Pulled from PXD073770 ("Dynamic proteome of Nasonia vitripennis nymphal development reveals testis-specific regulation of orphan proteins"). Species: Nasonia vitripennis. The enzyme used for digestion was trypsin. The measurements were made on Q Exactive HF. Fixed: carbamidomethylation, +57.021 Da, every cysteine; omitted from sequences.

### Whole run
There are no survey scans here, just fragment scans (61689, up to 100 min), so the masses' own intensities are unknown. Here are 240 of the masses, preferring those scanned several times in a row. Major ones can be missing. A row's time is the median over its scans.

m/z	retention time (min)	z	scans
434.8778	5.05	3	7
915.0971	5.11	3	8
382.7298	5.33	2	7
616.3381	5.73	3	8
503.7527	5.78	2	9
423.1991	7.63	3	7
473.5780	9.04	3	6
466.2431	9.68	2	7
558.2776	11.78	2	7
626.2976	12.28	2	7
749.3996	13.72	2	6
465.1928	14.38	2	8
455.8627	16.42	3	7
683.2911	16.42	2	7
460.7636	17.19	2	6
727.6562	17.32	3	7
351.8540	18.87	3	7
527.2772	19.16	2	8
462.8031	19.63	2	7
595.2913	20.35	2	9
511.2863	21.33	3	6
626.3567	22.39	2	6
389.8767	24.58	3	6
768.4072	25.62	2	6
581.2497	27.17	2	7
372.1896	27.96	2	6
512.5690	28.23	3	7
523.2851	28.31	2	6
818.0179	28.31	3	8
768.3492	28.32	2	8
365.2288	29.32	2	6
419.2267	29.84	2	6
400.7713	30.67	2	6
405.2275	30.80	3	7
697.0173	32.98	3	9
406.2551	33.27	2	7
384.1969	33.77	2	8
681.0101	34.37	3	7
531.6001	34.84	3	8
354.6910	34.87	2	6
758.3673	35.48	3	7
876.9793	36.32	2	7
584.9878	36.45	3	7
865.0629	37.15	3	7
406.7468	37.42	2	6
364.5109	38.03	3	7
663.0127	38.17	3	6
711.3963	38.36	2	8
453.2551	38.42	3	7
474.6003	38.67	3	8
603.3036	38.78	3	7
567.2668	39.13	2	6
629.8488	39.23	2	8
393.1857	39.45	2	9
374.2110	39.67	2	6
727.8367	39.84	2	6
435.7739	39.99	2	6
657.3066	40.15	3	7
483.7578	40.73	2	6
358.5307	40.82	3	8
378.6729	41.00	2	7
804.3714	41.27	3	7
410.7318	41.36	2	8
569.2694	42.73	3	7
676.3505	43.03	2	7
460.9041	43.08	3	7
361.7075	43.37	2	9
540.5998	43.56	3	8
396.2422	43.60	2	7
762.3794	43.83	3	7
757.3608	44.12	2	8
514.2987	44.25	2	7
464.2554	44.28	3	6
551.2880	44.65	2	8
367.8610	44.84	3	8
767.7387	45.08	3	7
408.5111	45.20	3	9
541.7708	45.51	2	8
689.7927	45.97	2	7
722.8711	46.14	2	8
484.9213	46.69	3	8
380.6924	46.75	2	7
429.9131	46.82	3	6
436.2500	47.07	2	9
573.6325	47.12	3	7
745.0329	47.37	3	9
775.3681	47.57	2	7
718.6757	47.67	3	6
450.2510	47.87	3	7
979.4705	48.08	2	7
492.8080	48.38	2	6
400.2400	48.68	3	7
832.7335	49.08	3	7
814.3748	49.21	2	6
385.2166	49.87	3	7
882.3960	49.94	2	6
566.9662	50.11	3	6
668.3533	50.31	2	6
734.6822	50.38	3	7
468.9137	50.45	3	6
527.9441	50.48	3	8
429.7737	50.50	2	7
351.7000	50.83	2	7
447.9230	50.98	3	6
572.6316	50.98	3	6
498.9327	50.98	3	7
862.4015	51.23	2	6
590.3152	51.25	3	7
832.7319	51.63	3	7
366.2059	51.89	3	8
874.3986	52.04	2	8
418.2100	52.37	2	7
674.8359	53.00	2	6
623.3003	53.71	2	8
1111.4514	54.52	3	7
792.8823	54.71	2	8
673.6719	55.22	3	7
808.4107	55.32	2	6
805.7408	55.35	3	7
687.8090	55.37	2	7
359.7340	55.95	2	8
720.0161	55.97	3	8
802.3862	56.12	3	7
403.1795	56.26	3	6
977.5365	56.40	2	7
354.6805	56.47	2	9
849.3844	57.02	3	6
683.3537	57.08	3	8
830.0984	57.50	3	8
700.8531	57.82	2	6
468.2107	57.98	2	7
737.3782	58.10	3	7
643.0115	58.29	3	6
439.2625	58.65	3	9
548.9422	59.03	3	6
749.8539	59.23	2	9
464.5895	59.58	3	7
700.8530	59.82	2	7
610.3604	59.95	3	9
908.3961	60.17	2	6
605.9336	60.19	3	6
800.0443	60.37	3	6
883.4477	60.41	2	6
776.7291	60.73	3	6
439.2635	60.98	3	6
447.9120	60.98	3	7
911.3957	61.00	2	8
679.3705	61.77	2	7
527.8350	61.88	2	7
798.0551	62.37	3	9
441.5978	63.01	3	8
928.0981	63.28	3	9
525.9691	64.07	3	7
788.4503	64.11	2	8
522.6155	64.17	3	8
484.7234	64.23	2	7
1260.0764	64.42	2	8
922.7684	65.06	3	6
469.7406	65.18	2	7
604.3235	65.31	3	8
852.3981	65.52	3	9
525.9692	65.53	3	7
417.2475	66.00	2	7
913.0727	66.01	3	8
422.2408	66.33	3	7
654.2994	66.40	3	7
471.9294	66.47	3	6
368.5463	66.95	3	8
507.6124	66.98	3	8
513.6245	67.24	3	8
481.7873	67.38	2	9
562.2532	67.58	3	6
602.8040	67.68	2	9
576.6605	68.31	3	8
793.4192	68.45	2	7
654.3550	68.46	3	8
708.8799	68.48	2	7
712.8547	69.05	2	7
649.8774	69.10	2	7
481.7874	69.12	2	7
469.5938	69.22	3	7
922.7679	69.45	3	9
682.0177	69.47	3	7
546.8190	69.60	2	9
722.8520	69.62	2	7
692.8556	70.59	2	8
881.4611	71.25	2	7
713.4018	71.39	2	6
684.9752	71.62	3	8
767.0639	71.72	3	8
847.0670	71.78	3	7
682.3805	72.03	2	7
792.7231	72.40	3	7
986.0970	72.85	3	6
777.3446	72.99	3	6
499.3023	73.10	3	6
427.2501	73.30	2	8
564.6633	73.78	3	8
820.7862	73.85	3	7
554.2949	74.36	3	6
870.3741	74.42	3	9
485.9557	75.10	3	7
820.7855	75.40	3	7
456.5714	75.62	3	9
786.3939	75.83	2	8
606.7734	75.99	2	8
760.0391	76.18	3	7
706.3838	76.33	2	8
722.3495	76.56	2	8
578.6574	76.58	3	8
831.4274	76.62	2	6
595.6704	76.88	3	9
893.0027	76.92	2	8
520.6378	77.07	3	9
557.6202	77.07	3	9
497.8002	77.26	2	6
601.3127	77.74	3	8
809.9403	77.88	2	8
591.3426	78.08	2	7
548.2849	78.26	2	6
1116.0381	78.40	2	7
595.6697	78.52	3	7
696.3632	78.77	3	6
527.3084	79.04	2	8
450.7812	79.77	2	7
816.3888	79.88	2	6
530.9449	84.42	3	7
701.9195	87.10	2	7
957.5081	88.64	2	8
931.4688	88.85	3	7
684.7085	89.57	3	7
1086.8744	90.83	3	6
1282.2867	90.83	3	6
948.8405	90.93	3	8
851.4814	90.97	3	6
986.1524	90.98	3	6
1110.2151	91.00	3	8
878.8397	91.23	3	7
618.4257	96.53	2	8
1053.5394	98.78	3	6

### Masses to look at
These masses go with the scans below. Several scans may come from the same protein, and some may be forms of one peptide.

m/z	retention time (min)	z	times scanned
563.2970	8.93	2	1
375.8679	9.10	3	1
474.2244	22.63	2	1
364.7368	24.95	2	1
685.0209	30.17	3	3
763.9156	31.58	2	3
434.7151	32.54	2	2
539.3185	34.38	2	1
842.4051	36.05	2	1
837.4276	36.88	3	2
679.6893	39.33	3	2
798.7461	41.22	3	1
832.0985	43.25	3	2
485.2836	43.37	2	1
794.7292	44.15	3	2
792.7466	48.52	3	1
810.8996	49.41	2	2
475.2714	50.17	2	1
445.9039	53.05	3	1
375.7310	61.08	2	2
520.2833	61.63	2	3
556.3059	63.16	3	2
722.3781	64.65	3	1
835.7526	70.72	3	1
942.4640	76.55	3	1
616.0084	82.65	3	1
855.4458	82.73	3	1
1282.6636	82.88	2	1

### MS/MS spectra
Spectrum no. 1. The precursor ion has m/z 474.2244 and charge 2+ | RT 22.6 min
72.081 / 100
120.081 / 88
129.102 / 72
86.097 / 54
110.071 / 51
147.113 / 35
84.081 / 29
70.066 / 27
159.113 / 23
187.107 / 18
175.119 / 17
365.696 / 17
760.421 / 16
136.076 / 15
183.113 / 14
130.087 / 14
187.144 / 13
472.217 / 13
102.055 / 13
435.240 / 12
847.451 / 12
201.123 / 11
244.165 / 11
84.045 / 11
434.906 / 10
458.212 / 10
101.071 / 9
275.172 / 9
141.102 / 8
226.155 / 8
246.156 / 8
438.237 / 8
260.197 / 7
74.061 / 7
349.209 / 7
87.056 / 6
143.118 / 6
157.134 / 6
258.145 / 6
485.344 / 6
Peptide: unassigned

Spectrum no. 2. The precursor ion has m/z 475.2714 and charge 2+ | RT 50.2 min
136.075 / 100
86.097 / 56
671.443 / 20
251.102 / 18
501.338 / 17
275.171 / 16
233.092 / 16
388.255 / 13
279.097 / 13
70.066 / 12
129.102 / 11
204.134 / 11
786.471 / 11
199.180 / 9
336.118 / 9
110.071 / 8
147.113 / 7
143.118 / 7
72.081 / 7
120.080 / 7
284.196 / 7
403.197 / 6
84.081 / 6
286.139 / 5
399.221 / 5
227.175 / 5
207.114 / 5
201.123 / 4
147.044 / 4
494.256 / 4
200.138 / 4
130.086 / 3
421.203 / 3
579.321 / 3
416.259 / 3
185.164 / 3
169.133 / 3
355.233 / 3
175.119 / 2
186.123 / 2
Peptide: YDGIILAGK (prob. 0.99)
Source protein: 60S ribosomal protein L11 (100123320, A0A7M7G8J5)
Ions assigned: 84.081 (imm. K-NH3) | 86.097 (imm. L/I) | 129.102 (y1-H2O) | 130.086 (y1-NH3) | 136.075 (imm. Y) | 147.113 (y1) | 186.123 (y2-H2O) | 199.180 (II-CO internal) | 204.134 (y2) | 227.175 (II internal) | 251.102 (a2) | 275.171 (y3) | 279.097 (b2) | 284.196 (GII internal) | 286.139 (DGI internal) | 336.118 (b3) | 355.233 (ILAG internal) | 388.255 (y4) | 399.221 (DGII internal) | 501.338 (y5) | 671.443 (y7) | 786.471 (y8)

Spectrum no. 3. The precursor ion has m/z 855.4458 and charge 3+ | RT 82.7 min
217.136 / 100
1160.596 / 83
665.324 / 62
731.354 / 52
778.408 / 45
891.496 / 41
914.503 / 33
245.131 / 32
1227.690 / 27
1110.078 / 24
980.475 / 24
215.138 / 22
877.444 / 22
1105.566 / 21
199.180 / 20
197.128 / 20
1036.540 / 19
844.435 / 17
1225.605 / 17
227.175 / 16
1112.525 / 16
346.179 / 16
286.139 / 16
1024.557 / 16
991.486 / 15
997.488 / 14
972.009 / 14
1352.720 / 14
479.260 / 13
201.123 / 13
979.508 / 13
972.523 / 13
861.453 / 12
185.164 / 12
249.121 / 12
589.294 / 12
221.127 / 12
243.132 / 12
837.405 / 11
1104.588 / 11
Peptide: MITFEDVRIPEENVLIGEGAGFK (prob. 0.90)
Source protein: Medium-chain specific acyl-CoA dehydrogenase, mitochondrial (100114108, A0A7M7QWU1)
Ions assigned: 197.128 (IT-H2O internal) | 199.180 (LI-CO internal) | 215.138 (IT internal) | 217.136 (a2) | 221.127 (TF-CO internal) | 227.175 (LI internal) | 245.131 (b2) | 249.121 (TF internal) | 346.179 (b3) | 479.260 (y5) | 665.324 (y7) | 778.408 (y8) | 837.405 (b14 2+) | 891.496 (y9) | 914.503 (y17 2+) | 972.009 (y18 2+) | 1036.540 (y19 2+) | 1104.588 (y11) | 1105.566 (b9) | 1110.078 (y20 2+) | 1160.596 (y21 2+)

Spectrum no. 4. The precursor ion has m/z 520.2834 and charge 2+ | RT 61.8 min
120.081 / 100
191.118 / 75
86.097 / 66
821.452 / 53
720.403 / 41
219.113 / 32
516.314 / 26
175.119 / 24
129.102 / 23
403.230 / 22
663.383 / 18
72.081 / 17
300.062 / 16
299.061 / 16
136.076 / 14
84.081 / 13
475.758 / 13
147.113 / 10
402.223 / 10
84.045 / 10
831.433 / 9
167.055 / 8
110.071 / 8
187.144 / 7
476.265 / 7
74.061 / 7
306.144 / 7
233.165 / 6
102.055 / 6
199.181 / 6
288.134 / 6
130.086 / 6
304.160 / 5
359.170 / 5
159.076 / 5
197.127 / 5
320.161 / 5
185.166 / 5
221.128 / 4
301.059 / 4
Peptide: AFTGFIVER (prob. 0.99)
Source protein: Medium-chain specific acyl-CoA dehydrogenase, mitochondrial (100114108, A0A7M7QWU1)
Ions assigned: 72.081 (imm. V) | 74.061 (imm. T) | 84.045 (imm. E-H2O) | 86.097 (imm. L/I) | 102.055 (imm. E) | 120.081 (imm. F) | 159.076 (TG internal) | 175.119 (y1) | 191.118 (a2) | 219.113 (b2) | 288.134 (FTG-H2O internal) | 304.160 (y2) | 306.144 (FTG internal) | 320.161 (b3) | 359.170 (b4-H2O) | 402.223 (y7-H2O 2+) | 403.230 (y3) | 475.758 (y8-H2O 2+) | 516.314 (y4) | 663.383 (y5) | 720.403 (y6) | 821.452 (y7)

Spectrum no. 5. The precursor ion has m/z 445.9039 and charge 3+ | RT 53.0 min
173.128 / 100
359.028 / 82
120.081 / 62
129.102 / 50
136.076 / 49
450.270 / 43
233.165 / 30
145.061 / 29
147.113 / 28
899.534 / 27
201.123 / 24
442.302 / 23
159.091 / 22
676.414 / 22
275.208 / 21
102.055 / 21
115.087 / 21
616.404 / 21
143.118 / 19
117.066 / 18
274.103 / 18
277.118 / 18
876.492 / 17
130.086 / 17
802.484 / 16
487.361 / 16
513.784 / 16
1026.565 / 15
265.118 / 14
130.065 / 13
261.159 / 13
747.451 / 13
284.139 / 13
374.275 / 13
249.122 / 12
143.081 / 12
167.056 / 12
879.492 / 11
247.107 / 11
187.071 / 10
Peptide: SGEYPWEIVKK (prob. 0.99)
Source protein: Medium-chain specific acyl-CoA dehydrogenase, mitochondrial (100114108, A0A7M7QWU1)
Ions assigned: 102.055 (imm. E) | 117.066 (a2) | 129.102 (y1-H2O) | 130.086 (y1-NH3) | 136.076 (imm. Y) | 145.061 (b2) | 147.113 (y1) | 159.091 (imm. W) | 274.103 (b3) | 275.208 (y2) | 374.275 (y3) | 450.270 (y7 2+) | 487.361 (y4) | 616.404 (y5) | 802.484 (y6) | 899.534 (y7)
Likely interfering peptide: SIIFEAPHPVVK, charge 3, m/z 446.26; its peaks: 201.123 (b2) | 442.302 (y4) | 676.414 (y6) | 747.451 (y7) | 876.492 (y8)

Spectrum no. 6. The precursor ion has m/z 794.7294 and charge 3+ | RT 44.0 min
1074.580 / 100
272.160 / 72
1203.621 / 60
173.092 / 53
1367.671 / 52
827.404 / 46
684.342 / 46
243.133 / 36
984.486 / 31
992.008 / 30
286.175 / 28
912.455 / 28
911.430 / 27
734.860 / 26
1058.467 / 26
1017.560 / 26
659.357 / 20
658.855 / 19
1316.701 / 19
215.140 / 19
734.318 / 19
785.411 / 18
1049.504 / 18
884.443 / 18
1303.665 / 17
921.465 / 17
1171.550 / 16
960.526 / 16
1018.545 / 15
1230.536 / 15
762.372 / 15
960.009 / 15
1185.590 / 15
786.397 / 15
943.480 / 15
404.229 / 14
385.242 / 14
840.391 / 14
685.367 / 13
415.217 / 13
Peptide: TALEGSGLGQTPVIM[Oxidation]AGNHEQQK (prob. 0.99)
Source protein: Medium-chain specific acyl-CoA dehydrogenase, mitochondrial (100114108, A0A7M7QWU1)
Ions assigned: 173.092 (b2) | 286.175 (b3) | 415.217 (b4) | 684.342 (y12 2+) | 734.860 (y13 2+) | 786.397 (b9) | 827.404 (y15 2+) | 840.391 (y7) | 911.430 (y8) | 912.455 (y17 2+) | 984.486 (y19 2+) | 1058.467 (y9) | 1171.550 (y10) | 1303.665 (y12-CH4SO) | 1367.671 (y12)
Likely interfering peptide: TGLLEGGGSAEVELKK, charge 2, m/z 794.43; its peaks: 272.160 (b3) | 385.242 (b4) | 1017.560 (y10) | 1074.580 (y11) | 1203.621 (y12) | 1316.701 (y13)

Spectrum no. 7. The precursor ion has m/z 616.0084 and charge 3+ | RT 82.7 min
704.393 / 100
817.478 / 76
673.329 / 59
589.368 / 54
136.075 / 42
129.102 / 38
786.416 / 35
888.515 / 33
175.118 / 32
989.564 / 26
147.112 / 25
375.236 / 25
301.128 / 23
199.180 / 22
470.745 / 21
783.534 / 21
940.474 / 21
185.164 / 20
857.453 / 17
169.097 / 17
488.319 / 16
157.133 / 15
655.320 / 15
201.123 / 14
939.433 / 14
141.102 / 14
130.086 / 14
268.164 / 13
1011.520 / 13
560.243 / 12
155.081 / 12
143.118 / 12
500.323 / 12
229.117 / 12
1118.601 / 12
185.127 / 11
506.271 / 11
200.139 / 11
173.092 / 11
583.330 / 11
Peptide: YHTSALLATALDTLSLR (prob. 0.99)
Source protein: Protein misato (100122457, A0A7M7G854)
Ions assigned: 136.075 (imm. Y) | 155.081 (AT-H2O internal) | 157.133 (AL-CO internal) | 173.092 (AT internal) | 175.118 (y1) | 185.127 (AL internal) | 201.123 (LS internal) | 229.117 (LD internal) | 301.128 (b2) | 375.236 (y3) | 470.745 (b9-H2O 2+) | 488.319 (y4) | 506.271 (b10-H2O 2+) | 560.243 (b5) | 589.368 (y5) | 655.320 (b6-H2O) | 673.329 (b6) | 704.393 (y6) | 786.416 (b7) | 817.478 (y7) | 857.453 (b8) | 888.515 (y8) | 989.564 (y9) | 1011.520 (b10-H2O)

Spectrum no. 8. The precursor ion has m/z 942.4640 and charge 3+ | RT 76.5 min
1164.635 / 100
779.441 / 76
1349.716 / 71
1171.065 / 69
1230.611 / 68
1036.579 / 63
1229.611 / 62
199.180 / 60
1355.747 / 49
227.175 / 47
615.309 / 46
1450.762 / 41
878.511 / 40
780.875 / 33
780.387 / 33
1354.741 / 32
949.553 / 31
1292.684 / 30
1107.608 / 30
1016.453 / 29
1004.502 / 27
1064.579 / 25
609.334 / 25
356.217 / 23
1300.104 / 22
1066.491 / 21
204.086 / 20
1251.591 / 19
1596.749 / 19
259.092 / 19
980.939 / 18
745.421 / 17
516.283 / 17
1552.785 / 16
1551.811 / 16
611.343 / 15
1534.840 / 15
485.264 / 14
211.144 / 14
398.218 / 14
Peptide: LLEEPLVAGYCVTEPGAGSDVNGVQTK with a sodium ion in place of a proton (+21.982 Da) (unlocalised) (prob. 0.40)
Source protein: Medium-chain specific acyl-CoA dehydrogenase, mitochondrial (100114108, A0A7M7QWU1), if the peptide is right
Ions assigned: 199.180 (a2) | 227.175 (b2) | 356.217 (b3) | 485.264 (b4) | 615.309 (y13 2+) | 745.421 (y7) | 980.939 (y19 2+) | 1004.502 (y10) | 1016.453 (y20 2+) | 1171.065 (y23 2+) | 1229.611 (y13) | 1230.611 (y13 iso1) | 1300.104 (y25 2+) | 1596.749 (b14)

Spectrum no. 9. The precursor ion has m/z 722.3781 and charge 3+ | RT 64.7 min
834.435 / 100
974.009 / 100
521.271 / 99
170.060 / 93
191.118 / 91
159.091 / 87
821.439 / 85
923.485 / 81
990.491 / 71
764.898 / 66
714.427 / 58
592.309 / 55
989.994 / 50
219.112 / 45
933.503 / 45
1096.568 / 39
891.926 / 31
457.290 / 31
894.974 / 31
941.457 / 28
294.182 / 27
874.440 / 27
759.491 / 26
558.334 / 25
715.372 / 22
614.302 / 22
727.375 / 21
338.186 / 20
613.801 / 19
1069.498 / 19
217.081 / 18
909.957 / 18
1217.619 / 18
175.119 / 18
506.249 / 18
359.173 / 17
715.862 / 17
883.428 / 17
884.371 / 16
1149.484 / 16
Peptide: AFTGFIVERDWEGVTPGRK (prob. 0.99)
Source protein: Medium-chain specific acyl-CoA dehydrogenase, mitochondrial (100114108, A0A7M7QWU1)
Ions assigned: 159.091 (imm. W) | 191.118 (a2) | 219.112 (b2) | 359.173 (b4-H2O) | 457.290 (y4) | 558.334 (y5) | 714.427 (y7) | 764.898 (y13 2+) | 821.439 (y14 2+) | 894.974 (y15 2+) | 923.485 (y16 2+) | 974.009 (y17 2+)
Likely interfering peptide: WPVEEQDGKYVLEAPGGYK, charge 3, m/z 722.36; its peaks: 521.271 (y5) | 592.309 (y6) | 834.435 (y8) | 933.503 (y9) | 1069.498 (b9) | 1096.568 (y10)

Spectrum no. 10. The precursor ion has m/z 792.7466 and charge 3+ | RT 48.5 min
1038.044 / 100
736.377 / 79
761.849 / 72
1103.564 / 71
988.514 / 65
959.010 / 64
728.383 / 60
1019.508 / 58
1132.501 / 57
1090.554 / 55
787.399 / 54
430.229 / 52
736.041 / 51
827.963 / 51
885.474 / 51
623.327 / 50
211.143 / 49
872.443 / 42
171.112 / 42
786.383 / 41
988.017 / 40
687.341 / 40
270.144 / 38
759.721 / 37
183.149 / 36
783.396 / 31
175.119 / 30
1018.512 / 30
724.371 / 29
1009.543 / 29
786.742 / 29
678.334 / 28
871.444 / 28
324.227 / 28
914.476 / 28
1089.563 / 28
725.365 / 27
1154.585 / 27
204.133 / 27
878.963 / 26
Peptide: VAMGTFDKTRPAVACGAVGLAQR (prob. 0.90)
Source protein: Medium-chain specific acyl-CoA dehydrogenase, mitochondrial (100114108, A0A7M7QWU1)
Ions assigned: 171.112 (b2) | 175.119 (y1) | 736.041 (y21 3+) | 736.377 (y21 3+ iso1) | 759.721 (y22 3+) | 786.742 (p-H2O 3+) | 827.963 (y16 2+) | 885.474 (y17 2+) | 959.010 (y18 2+) | 1038.044 (y20 2+) | 1103.564 (y21 2+)

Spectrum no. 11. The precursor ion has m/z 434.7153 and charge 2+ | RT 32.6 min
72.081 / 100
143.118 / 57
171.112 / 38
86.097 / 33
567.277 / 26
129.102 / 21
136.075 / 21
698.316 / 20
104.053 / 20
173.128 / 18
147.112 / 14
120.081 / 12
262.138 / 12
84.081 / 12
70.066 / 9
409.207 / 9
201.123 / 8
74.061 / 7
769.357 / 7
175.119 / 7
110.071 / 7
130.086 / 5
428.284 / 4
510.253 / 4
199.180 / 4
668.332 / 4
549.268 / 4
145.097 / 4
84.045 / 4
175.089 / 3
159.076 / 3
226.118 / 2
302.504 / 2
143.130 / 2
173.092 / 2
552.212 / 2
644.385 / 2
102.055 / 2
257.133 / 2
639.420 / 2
Peptide: VAMGTFDK (prob. 0.99)
Source protein: Medium-chain specific acyl-CoA dehydrogenase, mitochondrial (100114108, A0A7M7QWU1)
Ions assigned: 72.081 (imm. V) | 74.061 (imm. T) | 84.081 (imm. K-NH3) | 104.053 (imm. M) | 120.081 (imm. F) | 129.102 (y1-H2O) | 130.086 (y1-NH3) | 143.118 (a2) | 147.112 (y1) | 159.076 (GT internal) | 171.112 (b2) | 262.138 (y2) | 409.207 (y3) | 510.253 (y4) | 549.268 (y5-H2O) | 567.277 (y5) | 698.316 (y6) | 769.357 (y7)

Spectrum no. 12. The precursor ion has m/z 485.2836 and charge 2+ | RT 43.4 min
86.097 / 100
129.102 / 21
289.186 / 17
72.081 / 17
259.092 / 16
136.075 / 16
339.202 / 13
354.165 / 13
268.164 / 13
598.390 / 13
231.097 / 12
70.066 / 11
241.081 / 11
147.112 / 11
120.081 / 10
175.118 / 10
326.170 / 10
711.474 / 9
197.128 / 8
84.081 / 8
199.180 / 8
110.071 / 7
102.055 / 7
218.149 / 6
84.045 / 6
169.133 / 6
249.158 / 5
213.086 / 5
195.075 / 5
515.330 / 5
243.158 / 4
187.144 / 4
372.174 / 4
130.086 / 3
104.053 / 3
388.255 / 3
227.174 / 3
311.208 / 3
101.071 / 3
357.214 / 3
Peptide: EEIIPVAAK (prob. 0.99)
Source protein: Medium-chain specific acyl-CoA dehydrogenase, mitochondrial (100114108, A0A7M7QWU1)
Ions assigned: 70.066 (imm. P) | 72.081 (imm. V) | 84.045 (imm. E-H2O) | 84.081 (imm. K-NH3) | 86.097 (imm. L/I) | 102.055 (a1) | 129.102 (y1-H2O) | 130.086 (y1-NH3) | 147.112 (y1) | 169.133 (PV-CO internal) | 197.128 (PV internal) | 199.180 (II-CO internal) | 218.149 (y2) | 227.174 (II internal) | 231.097 (a2) | 241.081 (b2-H2O) | 243.158 (y5 2+) | 259.092 (b2) | 268.164 (PVA internal) | 289.186 (y3) | 339.202 (PVAA internal) | 354.165 (b3-H2O) | 372.174 (b3) | 388.255 (y4) | 598.390 (y6) | 711.474 (y7)

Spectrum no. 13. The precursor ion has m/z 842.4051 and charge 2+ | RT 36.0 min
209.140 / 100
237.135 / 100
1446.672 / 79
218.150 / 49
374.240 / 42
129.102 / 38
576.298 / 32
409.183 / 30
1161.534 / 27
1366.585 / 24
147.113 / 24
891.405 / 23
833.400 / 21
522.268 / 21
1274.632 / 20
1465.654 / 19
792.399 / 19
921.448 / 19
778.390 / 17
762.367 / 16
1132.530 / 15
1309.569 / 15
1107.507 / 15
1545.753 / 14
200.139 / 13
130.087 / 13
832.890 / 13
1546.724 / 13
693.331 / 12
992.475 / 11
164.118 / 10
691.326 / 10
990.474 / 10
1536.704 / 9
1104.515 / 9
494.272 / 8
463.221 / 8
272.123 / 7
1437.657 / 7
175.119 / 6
Peptide: HVGDLGNVEADSDGVAK picked at isotope +1 (prob. 0.90)
Source protein: Superoxide dismutase [Cu-Zn] (100116946, A0A7M7GD77)
Ions assigned: 129.102 (y1-H2O) | 130.087 (y1-NH3) | 147.113 (y1) | 200.139 (y2-H2O) | 209.140 (a2) | 218.150 (y2) | 237.135 (b2) | 272.123 (VGD internal) | 374.240 (y4) | 409.183 (b4) | 494.272 (a5) | 522.268 (b5) | 576.298 (y6) | 691.326 (y7) | 693.331 (b7) | 762.367 (y8) | 792.399 (b8) | 832.890 (p-H2O 2+) | 891.405 (y9) | 921.448 (b9) | 990.474 (y10) | 992.475 (b10) | 1104.515 (y11) | 1107.507 (b11) | 1161.534 (y12) | 1274.632 (y13) | 1309.569 (b13) | 1366.585 (b14) | 1437.657 (a15) | 1446.672 (y15) | 1465.654 (b15) | 1536.704 (b16) | 1545.753 (y16)

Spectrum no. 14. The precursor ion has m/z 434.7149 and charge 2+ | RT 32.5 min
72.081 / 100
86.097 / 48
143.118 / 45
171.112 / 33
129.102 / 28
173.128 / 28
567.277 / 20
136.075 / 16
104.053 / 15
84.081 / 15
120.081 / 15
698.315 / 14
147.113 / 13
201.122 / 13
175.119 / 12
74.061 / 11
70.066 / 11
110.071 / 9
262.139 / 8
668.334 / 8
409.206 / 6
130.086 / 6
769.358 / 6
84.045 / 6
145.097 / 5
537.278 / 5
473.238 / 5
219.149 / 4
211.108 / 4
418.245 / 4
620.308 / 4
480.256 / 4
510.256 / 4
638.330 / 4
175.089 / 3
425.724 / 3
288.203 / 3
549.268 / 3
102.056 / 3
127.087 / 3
The same precursor as scan 11 and at about the same time. The peaks in common include that scan's b2, y1, y2, y3, y4, y5, y6 and y7.
Peptide: VAMGTFDK (prob. 0.99)
Source protein: Medium-chain specific acyl-CoA dehydrogenase, mitochondrial (100114108, A0A7M7QWU1)
Ions assigned: 72.081 (imm. V) | 74.061 (imm. T) | 84.081 (imm. K-NH3) | 104.053 (imm. M) | 120.081 (imm. F) | 129.102 (y1-H2O) | 130.086 (y1-NH3) | 143.118 (a2) | 147.113 (y1) | 171.112 (b2) | 262.139 (y2) | 409.206 (y3) | 510.256 (y4) | 549.268 (y5-H2O) | 567.277 (y5) | 698.315 (y6) | 769.358 (y7)

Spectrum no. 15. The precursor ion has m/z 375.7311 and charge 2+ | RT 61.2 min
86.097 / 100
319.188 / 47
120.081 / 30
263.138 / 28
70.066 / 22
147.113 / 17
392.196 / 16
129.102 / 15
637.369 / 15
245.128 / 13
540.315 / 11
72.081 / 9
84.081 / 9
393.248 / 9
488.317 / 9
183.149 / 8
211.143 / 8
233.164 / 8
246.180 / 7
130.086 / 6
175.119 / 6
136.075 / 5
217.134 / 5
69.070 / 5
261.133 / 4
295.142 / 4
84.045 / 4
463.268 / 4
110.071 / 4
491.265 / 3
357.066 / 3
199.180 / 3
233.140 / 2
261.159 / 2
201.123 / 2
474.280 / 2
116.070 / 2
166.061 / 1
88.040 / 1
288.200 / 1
Peptide: unassigned

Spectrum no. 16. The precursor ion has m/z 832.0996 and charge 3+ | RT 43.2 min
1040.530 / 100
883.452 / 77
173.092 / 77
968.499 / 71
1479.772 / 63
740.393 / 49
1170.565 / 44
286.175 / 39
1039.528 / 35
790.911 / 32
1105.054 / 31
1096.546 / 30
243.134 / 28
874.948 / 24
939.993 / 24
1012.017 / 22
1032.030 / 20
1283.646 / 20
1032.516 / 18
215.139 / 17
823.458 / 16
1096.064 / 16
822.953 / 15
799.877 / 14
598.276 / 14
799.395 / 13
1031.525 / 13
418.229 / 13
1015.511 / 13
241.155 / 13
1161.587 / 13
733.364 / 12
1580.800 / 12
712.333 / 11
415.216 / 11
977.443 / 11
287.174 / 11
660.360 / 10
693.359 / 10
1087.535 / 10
Compared with scan 6, this peptide measures about 112.11 Da heavier. The peaks in common include that scan's b2, b3 and b4. Moved by the same mass, divided by the ion's charge: scan 6's y9 to 1170.565 (y10 here), y10 to 1283.646 (y11 here), y12 to 1479.772 (y13 here), y12 2+ to 740.393 (y13 2+ here), y13 2+ to 790.911 (y14 2+ here).
Peptide: TALEGSGLGQTPVIMAGNHEQQKK (prob. 0.99)
Source protein: Medium-chain specific acyl-CoA dehydrogenase, mitochondrial (100114108, A0A7M7QWU1)
Ions assigned: 173.092 (b2) | 215.139 (LE-CO internal) | 243.134 (LE internal) | 286.175 (b3) | 415.216 (b4) | 598.276 (b7-H2O) | 660.360 (y5) | 740.393 (y13 2+) | 790.911 (y14 2+) | 874.948 (y16-NH3 2+) | 883.452 (y16 2+) | 939.993 (y17 2+) | 968.499 (y8) | 1012.017 (y19 2+) | 1015.511 (b11) | 1031.525 (y20-H2O 2+) | 1032.030 (y20-NH3 2+) | 1039.528 (y9) | 1040.530 (y20 2+) | 1096.546 (y21-NH3 2+) | 1105.054 (y21 2+) | 1161.587 (y22 2+) | 1170.565 (y10) | 1283.646 (y11) | 1479.772 (y13) | 1580.800 (y14)

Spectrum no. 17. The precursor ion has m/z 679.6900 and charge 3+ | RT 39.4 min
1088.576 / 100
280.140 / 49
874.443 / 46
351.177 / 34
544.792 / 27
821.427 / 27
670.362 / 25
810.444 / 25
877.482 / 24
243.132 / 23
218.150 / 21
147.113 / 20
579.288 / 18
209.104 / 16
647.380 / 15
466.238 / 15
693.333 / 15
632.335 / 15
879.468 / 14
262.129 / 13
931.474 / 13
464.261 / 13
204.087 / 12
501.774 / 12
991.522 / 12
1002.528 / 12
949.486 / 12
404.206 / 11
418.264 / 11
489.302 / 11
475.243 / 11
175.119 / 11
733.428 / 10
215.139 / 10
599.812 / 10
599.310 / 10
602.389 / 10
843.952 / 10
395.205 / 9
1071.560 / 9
Peptide: AAHALDNKQPNGSMLASIAK (prob. 0.99)
Source protein: Medium-chain specific acyl-CoA dehydrogenase, mitochondrial (100114108, A0A7M7QWU1)
Ions assigned: 147.113 (y1) | 209.104 (AH internal) | 218.150 (y2) | 262.129 (b3-H2O) | 280.140 (b3) | 351.177 (b4) | 418.264 (y4) | 464.261 (b5) | 466.238 (b9-H2O 2+) | 475.243 (b9 2+) | 489.302 (y5) | 544.792 (y11 2+) | 579.288 (b6) | 599.812 (y12-H2O 2+) | 602.389 (y6) | 632.335 (y18 3+) | 693.333 (b7) | 733.428 (y7) | 821.427 (b8) | 843.952 (y16 2+) | 877.482 (y9) | 879.468 (y17 2+) | 931.474 (b9-H2O) | 949.486 (b9) | 991.522 (y10) | 1071.560 (y11-NH3) | 1088.576 (y11)

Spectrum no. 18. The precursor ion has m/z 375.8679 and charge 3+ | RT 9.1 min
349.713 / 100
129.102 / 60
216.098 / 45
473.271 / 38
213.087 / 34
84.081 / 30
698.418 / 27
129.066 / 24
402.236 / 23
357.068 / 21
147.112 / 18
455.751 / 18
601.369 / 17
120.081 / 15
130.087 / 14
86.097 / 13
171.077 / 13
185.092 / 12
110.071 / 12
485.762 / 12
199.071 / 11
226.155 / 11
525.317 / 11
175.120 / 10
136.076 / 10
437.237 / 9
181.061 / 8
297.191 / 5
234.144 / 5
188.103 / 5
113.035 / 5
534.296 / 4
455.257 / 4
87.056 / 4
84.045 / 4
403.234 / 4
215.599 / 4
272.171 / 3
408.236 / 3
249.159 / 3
Peptide: TNPDPKAPASK (prob. 0.99)
Source protein: Medium-chain specific acyl-CoA dehydrogenase, mitochondrial (100114108, A0A7M7QWU1)
Ions assigned: 84.081 (imm. K-NH3) | 87.056 (imm. N) | 129.102 (y1-H2O) | 130.087 (y1-NH3) | 147.112 (y1) | 185.092 (PD-CO internal) | 188.103 (a2) | 199.071 (b2-NH3) | 213.087 (PD internal) | 216.098 (b2) | 226.155 (PK internal) | 234.144 (y2) | 297.191 (PKA internal) | 349.713 (y7 2+) | 402.236 (y4) | 455.257 (y5-H2O) | 455.751 (y9 2+) | 473.271 (y5) | 601.369 (y6) | 698.418 (y7)

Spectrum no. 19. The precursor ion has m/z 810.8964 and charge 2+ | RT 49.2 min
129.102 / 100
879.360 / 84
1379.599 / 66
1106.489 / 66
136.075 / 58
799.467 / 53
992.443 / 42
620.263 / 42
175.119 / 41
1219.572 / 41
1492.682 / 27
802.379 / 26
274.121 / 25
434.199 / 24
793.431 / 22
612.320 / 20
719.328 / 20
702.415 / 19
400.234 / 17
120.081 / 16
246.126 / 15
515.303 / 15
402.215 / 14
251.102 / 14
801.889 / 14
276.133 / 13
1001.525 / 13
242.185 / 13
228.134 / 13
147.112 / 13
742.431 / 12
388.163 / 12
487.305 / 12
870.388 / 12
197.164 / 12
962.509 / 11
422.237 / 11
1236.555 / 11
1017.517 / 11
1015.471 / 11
Peptide: KLCLNICVGESGDR (prob. 0.99)
Source protein: 60S ribosomal protein L11 (100123320, A0A7M7G8J5)
Ions assigned: 175.119 (y1) | 228.134 (LN internal) | 242.185 (b2) | 246.126 (LC-CO internal) | 274.121 (LC internal) | 388.163 (CLN internal) | 402.215 (b3) | 434.199 (y4) | 487.305 (a4) | 515.303 (b4) | 612.320 (b5-NH3) | 620.263 (y6) | 719.328 (y7) | 742.431 (b6) | 801.889 (p-H2O 2+) | 802.379 (p-NH3 2+) | 879.360 (y8) | 992.443 (y9) | 1001.525 (b8) | 1106.489 (y10) | 1219.572 (y11) | 1379.599 (y12) | 1492.682 (y13)

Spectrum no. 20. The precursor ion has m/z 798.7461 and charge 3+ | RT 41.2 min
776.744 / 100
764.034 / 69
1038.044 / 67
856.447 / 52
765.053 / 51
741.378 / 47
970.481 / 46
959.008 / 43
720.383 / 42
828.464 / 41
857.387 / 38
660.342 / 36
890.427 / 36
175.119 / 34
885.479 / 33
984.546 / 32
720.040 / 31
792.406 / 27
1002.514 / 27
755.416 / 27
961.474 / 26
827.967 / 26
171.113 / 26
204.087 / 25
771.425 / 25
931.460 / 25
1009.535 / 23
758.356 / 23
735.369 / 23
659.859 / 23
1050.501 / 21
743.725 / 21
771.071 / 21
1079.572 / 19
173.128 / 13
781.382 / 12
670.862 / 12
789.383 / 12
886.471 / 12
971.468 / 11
Peptide: VAM[Oxidation]GTFDKTRPAVACGAVGLAQR picked at isotope +2 (prob. 0.90)
Source protein: Medium-chain specific acyl-CoA dehydrogenase, mitochondrial (100114108, A0A7M7QWU1)
Ions assigned: 171.113 (b2) | 175.119 (y1) | 741.378 (y21 3+) | 765.053 (y22 3+) | 776.744 (p-CH4SO 3+) | 792.406 (p-NH3 3+) | 827.967 (y16 2+) | 828.464 (y16 2+ iso1) | 885.479 (y17 2+) | 959.008 (y18 2+) | 1002.514 (y10) | 1009.535 (y19 2+) | 1038.044 (y20 2+)

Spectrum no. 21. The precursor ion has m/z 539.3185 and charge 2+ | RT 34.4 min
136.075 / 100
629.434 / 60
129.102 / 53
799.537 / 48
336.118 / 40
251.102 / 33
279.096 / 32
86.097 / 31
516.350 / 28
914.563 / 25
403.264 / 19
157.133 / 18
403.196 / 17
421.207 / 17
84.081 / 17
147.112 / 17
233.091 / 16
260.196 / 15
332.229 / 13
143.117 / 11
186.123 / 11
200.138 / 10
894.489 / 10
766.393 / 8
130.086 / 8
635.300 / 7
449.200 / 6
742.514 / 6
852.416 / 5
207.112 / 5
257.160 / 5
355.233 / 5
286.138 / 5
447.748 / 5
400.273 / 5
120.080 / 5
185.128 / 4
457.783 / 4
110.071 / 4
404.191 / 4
Against scan 2, the neutral mass is about 128.09 Da heavier. Recurring here: that scan's b2, b3 and y1. Shifted by that mass: that scan's y2 to 332.229 (y3 here), y3 to 403.264 (y4 here), y4 to 516.350 (y5 here), y5 to 629.434 (y6 here), y7 to 799.537 (y8 here).
Peptide: YDGIILAGKK (prob. 0.99)
Source protein: 60S ribosomal protein L11 (100123320, A0A7M7G8J5)
Ions assigned: 84.081 (imm. K-NH3) | 86.097 (imm. L/I) | 129.102 (y1-H2O) | 130.086 (y1-NH3) | 136.075 (imm. Y) | 147.112 (y1) | 157.133 (LA-CO internal) | 185.128 (LA internal) | 186.123 (GK internal) | 251.102 (a2) | 257.160 (AGK internal) | 279.096 (b2) | 286.138 (DGI internal) | 332.229 (y3) | 336.118 (b3) | 355.233 (ILAG internal) | 400.273 (y8 2+) | 403.264 (y4) | 421.207 (a4) | 449.200 (b4) | 457.783 (y9 2+) | 516.350 (y5) | 629.434 (y6) | 742.514 (y7) | 799.537 (y8) | 914.563 (y9)

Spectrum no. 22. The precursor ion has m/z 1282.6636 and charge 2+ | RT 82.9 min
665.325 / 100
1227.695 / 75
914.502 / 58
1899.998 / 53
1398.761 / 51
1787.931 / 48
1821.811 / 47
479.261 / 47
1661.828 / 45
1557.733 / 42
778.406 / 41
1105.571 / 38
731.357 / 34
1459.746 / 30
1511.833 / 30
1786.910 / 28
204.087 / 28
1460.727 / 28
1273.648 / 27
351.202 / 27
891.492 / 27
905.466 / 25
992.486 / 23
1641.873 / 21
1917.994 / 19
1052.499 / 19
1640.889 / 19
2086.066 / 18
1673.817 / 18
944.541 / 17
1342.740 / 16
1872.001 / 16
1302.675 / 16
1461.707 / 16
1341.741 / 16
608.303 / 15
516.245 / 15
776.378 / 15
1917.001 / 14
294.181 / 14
Same neutral mass as scan 3, at another charge and at about the same time. Recurring here: scan 3's b9, y5, y7, y8, y9 and y17 2+.
Peptide: MITFEDVRIPEENVLIGEGAGFK (prob. 0.99)
Source protein: Medium-chain specific acyl-CoA dehydrogenase, mitochondrial (100114108, A0A7M7QWU1)
Ions assigned: 294.181 (y2) | 351.202 (y3) | 479.261 (y5) | 608.303 (y6) | 665.325 (y7) | 778.406 (y8) | 891.492 (y9) | 914.502 (y17 2+) | 992.486 (b8) | 1105.571 (b9) | 1273.648 (p-H2O 2+) | 1459.746 (y14) | 1557.733 (b13-NH3) | 1673.817 (b14) | 1786.910 (b15) | 1872.001 (a16) | 1899.998 (b16) | 2086.066 (b18)

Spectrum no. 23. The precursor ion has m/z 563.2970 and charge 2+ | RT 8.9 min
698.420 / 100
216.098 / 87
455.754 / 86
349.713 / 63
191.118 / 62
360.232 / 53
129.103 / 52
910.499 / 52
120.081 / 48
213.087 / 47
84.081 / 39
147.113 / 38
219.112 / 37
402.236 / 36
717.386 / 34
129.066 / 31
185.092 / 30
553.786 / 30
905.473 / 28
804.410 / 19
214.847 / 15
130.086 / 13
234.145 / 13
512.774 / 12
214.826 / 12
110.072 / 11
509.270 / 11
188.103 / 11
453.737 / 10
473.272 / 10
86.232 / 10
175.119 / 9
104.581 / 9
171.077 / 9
The same neutral mass as scan 18, at another charge and at about the same time. Recurring here: scan 18's b2, y1, y2, y4, y5, y7, y7 2+ and y9 2+.
Peptide: TNPDPKAPASK (prob. 0.99)
Source protein: Medium-chain specific acyl-CoA dehydrogenase, mitochondrial (100114108, A0A7M7QWU1)
Ions assigned: 84.081 (imm. K-NH3) | 129.103 (y1-H2O) | 130.086 (y1-NH3) | 147.113 (y1) | 185.092 (PD-CO internal) | 188.103 (a2) | 213.087 (PD internal) | 216.098 (b2) | 234.145 (y2) | 349.713 (y7 2+) | 402.236 (y4) | 455.754 (y9 2+) | 473.272 (y5) | 509.270 (PDPKA internal) | 512.774 (y10 2+) | 698.420 (y7) | 910.499 (y9)

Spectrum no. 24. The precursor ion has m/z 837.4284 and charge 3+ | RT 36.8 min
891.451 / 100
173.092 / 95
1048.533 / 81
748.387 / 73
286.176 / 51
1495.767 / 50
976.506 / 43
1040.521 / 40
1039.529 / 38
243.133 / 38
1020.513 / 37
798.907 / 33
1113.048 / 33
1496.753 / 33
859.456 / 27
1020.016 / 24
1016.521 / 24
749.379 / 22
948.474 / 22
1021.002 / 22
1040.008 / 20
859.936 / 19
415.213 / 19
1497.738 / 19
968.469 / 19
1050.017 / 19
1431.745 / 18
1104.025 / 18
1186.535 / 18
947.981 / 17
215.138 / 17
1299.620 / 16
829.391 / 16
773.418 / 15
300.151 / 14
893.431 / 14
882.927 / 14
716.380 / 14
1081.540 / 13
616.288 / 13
Against scan 16, this peptide measures about 15.99 Da heavier. The peaks in common include that scan's b2, b3, b4 and y9. Moved by the same mass, divided by the ion's charge: that scan's y13 to 1495.767, y13 2+ to 748.387, y14 2+ to 798.907, y16 2+ to 891.451, y17 2+ to 947.981.
Peptide: TALEGSGLGQTPVIM[Oxidation]AGNHEQQKK (prob. 0.90)
Source protein: Medium-chain specific acyl-CoA dehydrogenase, mitochondrial (100114108, A0A7M7QWU1)
Ions assigned: 173.092 (b2) | 215.138 (LE-CO internal) | 243.133 (LE internal) | 286.176 (b3) | 415.213 (b4) | 616.288 (b7) | 748.387 (y13 2+) | 798.907 (y14 2+) | 859.456 (y16-CH4SO 2+) | 882.927 (y16-NH3 2+) | 891.451 (y16 2+) | 947.981 (y17 2+) | 948.474 (y17 2+ iso1) | 976.506 (y18 2+) | 1020.016 (y19 2+) | 1020.513 (y19 2+ iso1) | 1039.529 (y9) | 1040.008 (y20-NH3 2+) | 1048.533 (y20 2+) | 1113.048 (y21 2+) | 1495.767 (y13)

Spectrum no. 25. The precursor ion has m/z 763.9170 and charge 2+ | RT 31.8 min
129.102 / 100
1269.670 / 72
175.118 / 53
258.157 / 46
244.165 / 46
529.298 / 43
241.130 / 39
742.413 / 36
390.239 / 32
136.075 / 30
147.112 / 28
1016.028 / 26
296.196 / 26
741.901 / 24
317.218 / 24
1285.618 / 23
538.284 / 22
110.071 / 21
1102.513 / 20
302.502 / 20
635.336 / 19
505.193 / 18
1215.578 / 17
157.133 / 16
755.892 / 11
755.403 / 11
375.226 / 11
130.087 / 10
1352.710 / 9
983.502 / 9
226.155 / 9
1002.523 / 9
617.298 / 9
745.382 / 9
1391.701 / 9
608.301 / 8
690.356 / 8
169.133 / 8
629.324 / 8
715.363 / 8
Peptide: TRPAVACGAVGLAQR (prob. 0.90)
Source protein: Medium-chain specific acyl-CoA dehydrogenase, mitochondrial (100114108, A0A7M7QWU1)
Ions assigned: 175.118 (y1) | 241.130 (b2-NH3) | 258.157 (b2) | 635.336 (y13 2+) | 755.403 (p-NH3 2+) | 983.502 (b10) | 1002.523 (y10) | 1269.670 (y13) | 1352.710 (b14)

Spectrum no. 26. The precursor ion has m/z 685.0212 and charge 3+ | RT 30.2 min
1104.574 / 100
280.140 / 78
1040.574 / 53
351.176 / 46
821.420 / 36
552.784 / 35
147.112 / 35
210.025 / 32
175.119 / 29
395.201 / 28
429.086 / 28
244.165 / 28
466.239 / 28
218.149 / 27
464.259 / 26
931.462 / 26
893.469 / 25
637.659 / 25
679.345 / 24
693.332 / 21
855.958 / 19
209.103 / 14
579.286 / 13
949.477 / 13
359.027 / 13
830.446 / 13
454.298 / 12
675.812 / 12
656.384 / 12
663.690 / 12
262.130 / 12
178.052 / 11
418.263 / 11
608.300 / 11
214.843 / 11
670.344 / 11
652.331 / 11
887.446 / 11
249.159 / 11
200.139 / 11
Compared with scan 17, this peptide measures about 15.99 Da heavier. The peaks in common include that scan's b5, b6, b7, b8, b9, y1, y2 and y4. Moved by the same mass, divided by the ion's charge: that scan's y9 to 893.469, y11 to 1104.574, y11 2+ to 552.784, y17 2+ to 887.446, y18 3+ to 637.659.
Peptide: AAHALDNKQPNGSM[Oxidation]LASIAK (prob. 0.99)
Source protein: Medium-chain specific acyl-CoA dehydrogenase, mitochondrial (100114108, A0A7M7QWU1)
Ions assigned: 147.112 (y1) | 200.139 (y2-H2O) | 209.103 (AH internal) | 218.149 (y2) | 262.130 (b3-H2O) | 280.140 (b3) | 351.176 (b4) | 418.263 (y4) | 464.259 (b5) | 466.239 (b9-H2O 2+) | 552.784 (y11 2+) | 579.286 (b6) | 608.300 (y12-NH3 2+) | 637.659 (y18 3+) | 663.690 (p-CH4SO 3+) | 679.345 (p-NH3 3+) | 693.332 (b7) | 821.420 (b8) | 887.446 (y17 2+) | 893.469 (y9) | 931.462 (b9-H2O) | 949.477 (b9) | 1040.574 (y11-CH4SO) | 1104.574 (y11)

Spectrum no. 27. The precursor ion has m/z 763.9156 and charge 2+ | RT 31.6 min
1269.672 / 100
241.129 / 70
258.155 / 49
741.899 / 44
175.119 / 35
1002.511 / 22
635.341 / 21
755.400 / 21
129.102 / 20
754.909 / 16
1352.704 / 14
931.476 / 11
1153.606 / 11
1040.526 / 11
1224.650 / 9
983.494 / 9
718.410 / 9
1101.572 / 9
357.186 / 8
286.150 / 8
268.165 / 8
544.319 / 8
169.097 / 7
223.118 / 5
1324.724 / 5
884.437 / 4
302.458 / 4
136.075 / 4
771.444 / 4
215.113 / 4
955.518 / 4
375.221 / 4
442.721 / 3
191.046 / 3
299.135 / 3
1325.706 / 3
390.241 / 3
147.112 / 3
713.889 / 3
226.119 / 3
The same precursor as scan 25 and at about the same time. Recurring here: that scan's b2, b10, b14, y1, y10, y13 and y13 2+.
Peptide: TRPAVACGAVGLAQR (prob. 0.99)
Source protein: Medium-chain specific acyl-CoA dehydrogenase, mitochondrial (100114108, A0A7M7QWU1)
Ions assigned: 169.097 (PA internal) | 175.119 (y1) | 241.129 (b2-NH3) | 258.155 (b2) | 268.165 (PAV internal) | 286.150 (y2-NH3) | 357.186 (y3-NH3) | 442.721 (b9 2+) | 544.319 (y5) | 635.341 (y13 2+) | 754.909 (p-H2O 2+) | 755.400 (p-NH3 2+) | 771.444 (y8) | 884.437 (b9) | 931.476 (y9) | 983.494 (b10) | 1002.511 (y10) | 1040.526 (b11) | 1101.572 (y11) | 1153.606 (b12) | 1224.650 (b13) | 1269.672 (y13) | 1352.704 (b14)

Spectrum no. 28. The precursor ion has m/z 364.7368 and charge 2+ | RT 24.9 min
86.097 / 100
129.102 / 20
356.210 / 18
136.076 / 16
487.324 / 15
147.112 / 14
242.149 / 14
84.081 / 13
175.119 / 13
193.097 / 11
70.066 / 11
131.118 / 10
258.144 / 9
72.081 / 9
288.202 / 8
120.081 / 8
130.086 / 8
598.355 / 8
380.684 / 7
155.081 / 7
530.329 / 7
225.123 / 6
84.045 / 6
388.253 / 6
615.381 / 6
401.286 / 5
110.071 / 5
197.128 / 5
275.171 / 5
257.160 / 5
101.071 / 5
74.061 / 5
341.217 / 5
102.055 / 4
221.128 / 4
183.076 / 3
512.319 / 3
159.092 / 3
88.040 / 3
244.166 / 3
Peptide: LQAGIVK (prob. 0.40)
Source protein: Syndetin (A0A7M7R1K0), if the peptide is right
Ions assigned: 72.081 (imm. V) | 84.045 (imm. Q-NH3) | 84.081 (imm. K-NH3) | 86.097 (imm. L/I) | 101.071 (imm. Q) | 129.102 (y1-H2O) | 130.086 (y1-NH3) | 147.112 (y1) | 225.123 (b2-NH3) | 242.149 (b2) | 244.166 (y5 2+) | 341.217 (AGIV internal) | 487.324 (y5) | 598.355 (y6-NH3) | 615.381 (y6)

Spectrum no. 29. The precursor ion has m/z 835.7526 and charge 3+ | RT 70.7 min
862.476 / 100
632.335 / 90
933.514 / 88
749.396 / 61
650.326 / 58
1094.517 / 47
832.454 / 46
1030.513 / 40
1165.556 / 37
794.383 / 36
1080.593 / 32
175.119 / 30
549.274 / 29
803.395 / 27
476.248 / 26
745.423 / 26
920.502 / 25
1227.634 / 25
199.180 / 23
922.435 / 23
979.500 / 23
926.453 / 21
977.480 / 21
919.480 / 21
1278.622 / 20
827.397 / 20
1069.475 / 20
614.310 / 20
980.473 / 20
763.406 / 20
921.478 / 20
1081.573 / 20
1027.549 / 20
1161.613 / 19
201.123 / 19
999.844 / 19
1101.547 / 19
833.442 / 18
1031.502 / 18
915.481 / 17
Peptide: LIAEHQAVAFM[Oxidation]LADM[Oxidation]SIGVETAR (prob. 0.99)
Source protein: Medium-chain specific acyl-CoA dehydrogenase, mitochondrial (100114108, A0A7M7QWU1)
Ions assigned: 175.119 (y1) | 199.180 (a2) | 201.123 (SI internal) | 476.248 (y4) | 614.310 (b11 2+) | 632.335 (y6) | 745.423 (y7) | 763.406 (b7) | 832.454 (y8) | 862.476 (b8) | 933.514 (b9) | 979.500 (y9) | 1030.513 (y10-CH4SO) | 1031.502 (y19-NH3 2+) | 1080.593 (b10) | 1094.517 (y10) | 1165.556 (y11) | 1227.634 (b11) | 1278.622 (y12)

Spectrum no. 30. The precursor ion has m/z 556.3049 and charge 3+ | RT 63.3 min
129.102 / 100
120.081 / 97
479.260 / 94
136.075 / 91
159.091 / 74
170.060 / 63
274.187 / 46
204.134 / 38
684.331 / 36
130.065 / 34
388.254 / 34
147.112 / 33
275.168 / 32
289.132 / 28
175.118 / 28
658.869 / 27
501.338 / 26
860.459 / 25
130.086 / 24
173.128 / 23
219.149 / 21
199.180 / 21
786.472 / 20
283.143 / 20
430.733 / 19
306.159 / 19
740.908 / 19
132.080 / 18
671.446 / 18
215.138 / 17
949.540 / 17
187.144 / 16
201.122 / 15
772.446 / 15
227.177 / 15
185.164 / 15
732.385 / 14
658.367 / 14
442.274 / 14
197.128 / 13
Against scan 2, this peptide measures about 717.36 Da heavier. Recurring here: scan 2's y1, y2, y3, y4, y5, y7 and y8.
Peptide: WFQQKYDGIILAGK (prob. 0.99)
Source protein: 60S ribosomal protein L11 (100123320, A0A7M7G8J5)
Ions assigned: 120.081 (imm. F) | 129.102 (y1-H2O) | 130.086 (y1-NH3) | 136.075 (imm. Y) | 147.112 (y1) | 159.091 (imm. W) | 199.180 (II-CO internal) | 204.134 (y2) | 227.177 (II internal) | 275.168 (y3) | 306.159 (a2) | 388.254 (y4) | 501.338 (y5) | 658.367 (y12-H2O 2+) | 671.446 (y7) | 732.385 (b12 2+) | 740.908 (y13 2+) | 786.472 (y8) | 949.540 (y9)

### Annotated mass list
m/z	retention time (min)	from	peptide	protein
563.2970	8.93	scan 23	TNPDPKAPASK	Medium-chain specific acyl-CoA dehydrogenase, mitochondrial (A0A7M7QWU1)
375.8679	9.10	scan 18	TNPDPKAPASK	Medium-chain specific acyl-CoA dehydrogenase, mitochondrial (A0A7M7QWU1)
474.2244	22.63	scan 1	no label	-
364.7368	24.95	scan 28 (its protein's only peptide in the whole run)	LQAGIVK (only a guess)	Syndetin (A0A7M7R1K0), if the peptide is right (rests on one peptide)
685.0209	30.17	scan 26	AAHALDNKQPNGSM[Oxidation]LASIAK	Medium-chain specific acyl-CoA dehydrogenase, mitochondrial (A0A7M7QWU1)
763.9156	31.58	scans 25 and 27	TRPAVACGAVGLAQR	Medium-chain specific acyl-CoA dehydrogenase, mitochondrial (A0A7M7QWU1)
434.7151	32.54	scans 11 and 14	VAMGTFDK	Medium-chain specific acyl-CoA dehydrogenase, mitochondrial (A0A7M7QWU1)
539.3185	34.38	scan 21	YDGIILAGKK	60S ribosomal protein L11 (A0A7M7G8J5)
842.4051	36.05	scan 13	HVGDLGNVEADSDGVAK picked at isotope +1	Superoxide dismutase [Cu-Zn] (A0A7M7GD77)
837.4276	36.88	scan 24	TALEGSGLGQTPVIM[Oxidation]AGNHEQQKK	Medium-chain specific acyl-CoA dehydrogenase, mitochondrial (A0A7M7QWU1)
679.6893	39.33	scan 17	AAHALDNKQPNGSMLASIAK	Medium-chain specific acyl-CoA dehydrogenase, mitochondrial (A0A7M7QWU1)
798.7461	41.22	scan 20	VAM[Oxidation]GTFDKTRPAVACGAVGLAQR picked at isotope +2	Medium-chain specific acyl-CoA dehydrogenase, mitochondrial (A0A7M7QWU1)
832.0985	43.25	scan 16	TALEGSGLGQTPVIMAGNHEQQKK	Medium-chain specific acyl-CoA dehydrogenase, mitochondrial (A0A7M7QWU1)
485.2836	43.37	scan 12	EEIIPVAAK	Medium-chain specific acyl-CoA dehydrogenase, mitochondrial (A0A7M7QWU1)
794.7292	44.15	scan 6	TALEGSGLGQTPVIM[Oxidation]AGNHEQQK	Medium-chain specific acyl-CoA dehydrogenase, mitochondrial (A0A7M7QWU1)
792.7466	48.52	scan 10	VAMGTFDKTRPAVACGAVGLAQR	Medium-chain specific acyl-CoA dehydrogenase, mitochondrial (A0A7M7QWU1)
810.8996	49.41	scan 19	KLCLNICVGESGDR	60S ribosomal protein L11 (A0A7M7G8J5)
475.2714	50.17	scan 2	YDGIILAGK	60S ribosomal protein L11 (A0A7M7G8J5)
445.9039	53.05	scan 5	SGEYPWEIVKK	Medium-chain specific acyl-CoA dehydrogenase, mitochondrial (A0A7M7QWU1)
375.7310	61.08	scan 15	no label	-
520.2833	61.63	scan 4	AFTGFIVER	Medium-chain specific acyl-CoA dehydrogenase, mitochondrial (A0A7M7QWU1)
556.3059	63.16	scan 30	WFQQKYDGIILAGK	60S ribosomal protein L11 (A0A7M7G8J5)
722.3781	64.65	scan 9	AFTGFIVERDWEGVTPGRK	Medium-chain specific acyl-CoA dehydrogenase, mitochondrial (A0A7M7QWU1)
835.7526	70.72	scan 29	LIAEHQAVAFM[Oxidation]LADM[Oxidation]SIGVETAR	Medium-chain specific acyl-CoA dehydrogenase, mitochondrial (A0A7M7QWU1)
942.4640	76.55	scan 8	LLEEPLVAGYCVTEPGAGSDVNGVQTK + a sodium ion in place of a proton (+21.982 Da) (site open) (only a guess)	Medium-chain specific acyl-CoA dehydrogenase, mitochondrial (A0A7M7QWU1), if the peptide is right
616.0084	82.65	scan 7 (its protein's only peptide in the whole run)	YHTSALLATALDTLSLR	Protein misato (A0A7M7G854) (rests on one peptide)
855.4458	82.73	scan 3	MITFEDVRIPEENVLIGEGAGFK	Medium-chain specific acyl-CoA dehydrogenase, mitochondrial (A0A7M7QWU1)
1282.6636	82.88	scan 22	MITFEDVRIPEENVLIGEGAGFK	Medium-chain specific acyl-CoA dehydrogenase, mitochondrial (A0A7M7QWU1)

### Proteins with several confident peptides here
- Scans 2, 19, 21 and 30: 4 peptides of 60S ribosomal protein L11 (100123320, A0A7M7G8J5). These scans cover residues 35-48 and 181-195 of its 195 residues.
- Scans 3, 4, 5, 6, 9, 10, 11, 12, 14, 16, 17, 18, 20, 22, 23, 24, 25, 26, 27 and 29: 13 peptides of Medium-chain specific acyl-CoA dehydrogenase, mitochondrial (100114108, A0A7M7QWU1). These scans cover residues 48-56, 60-70, 111-134, 197-226, 239-284, 302-324 and 330-349 of its 415 residues. Scan 8 may belong here too.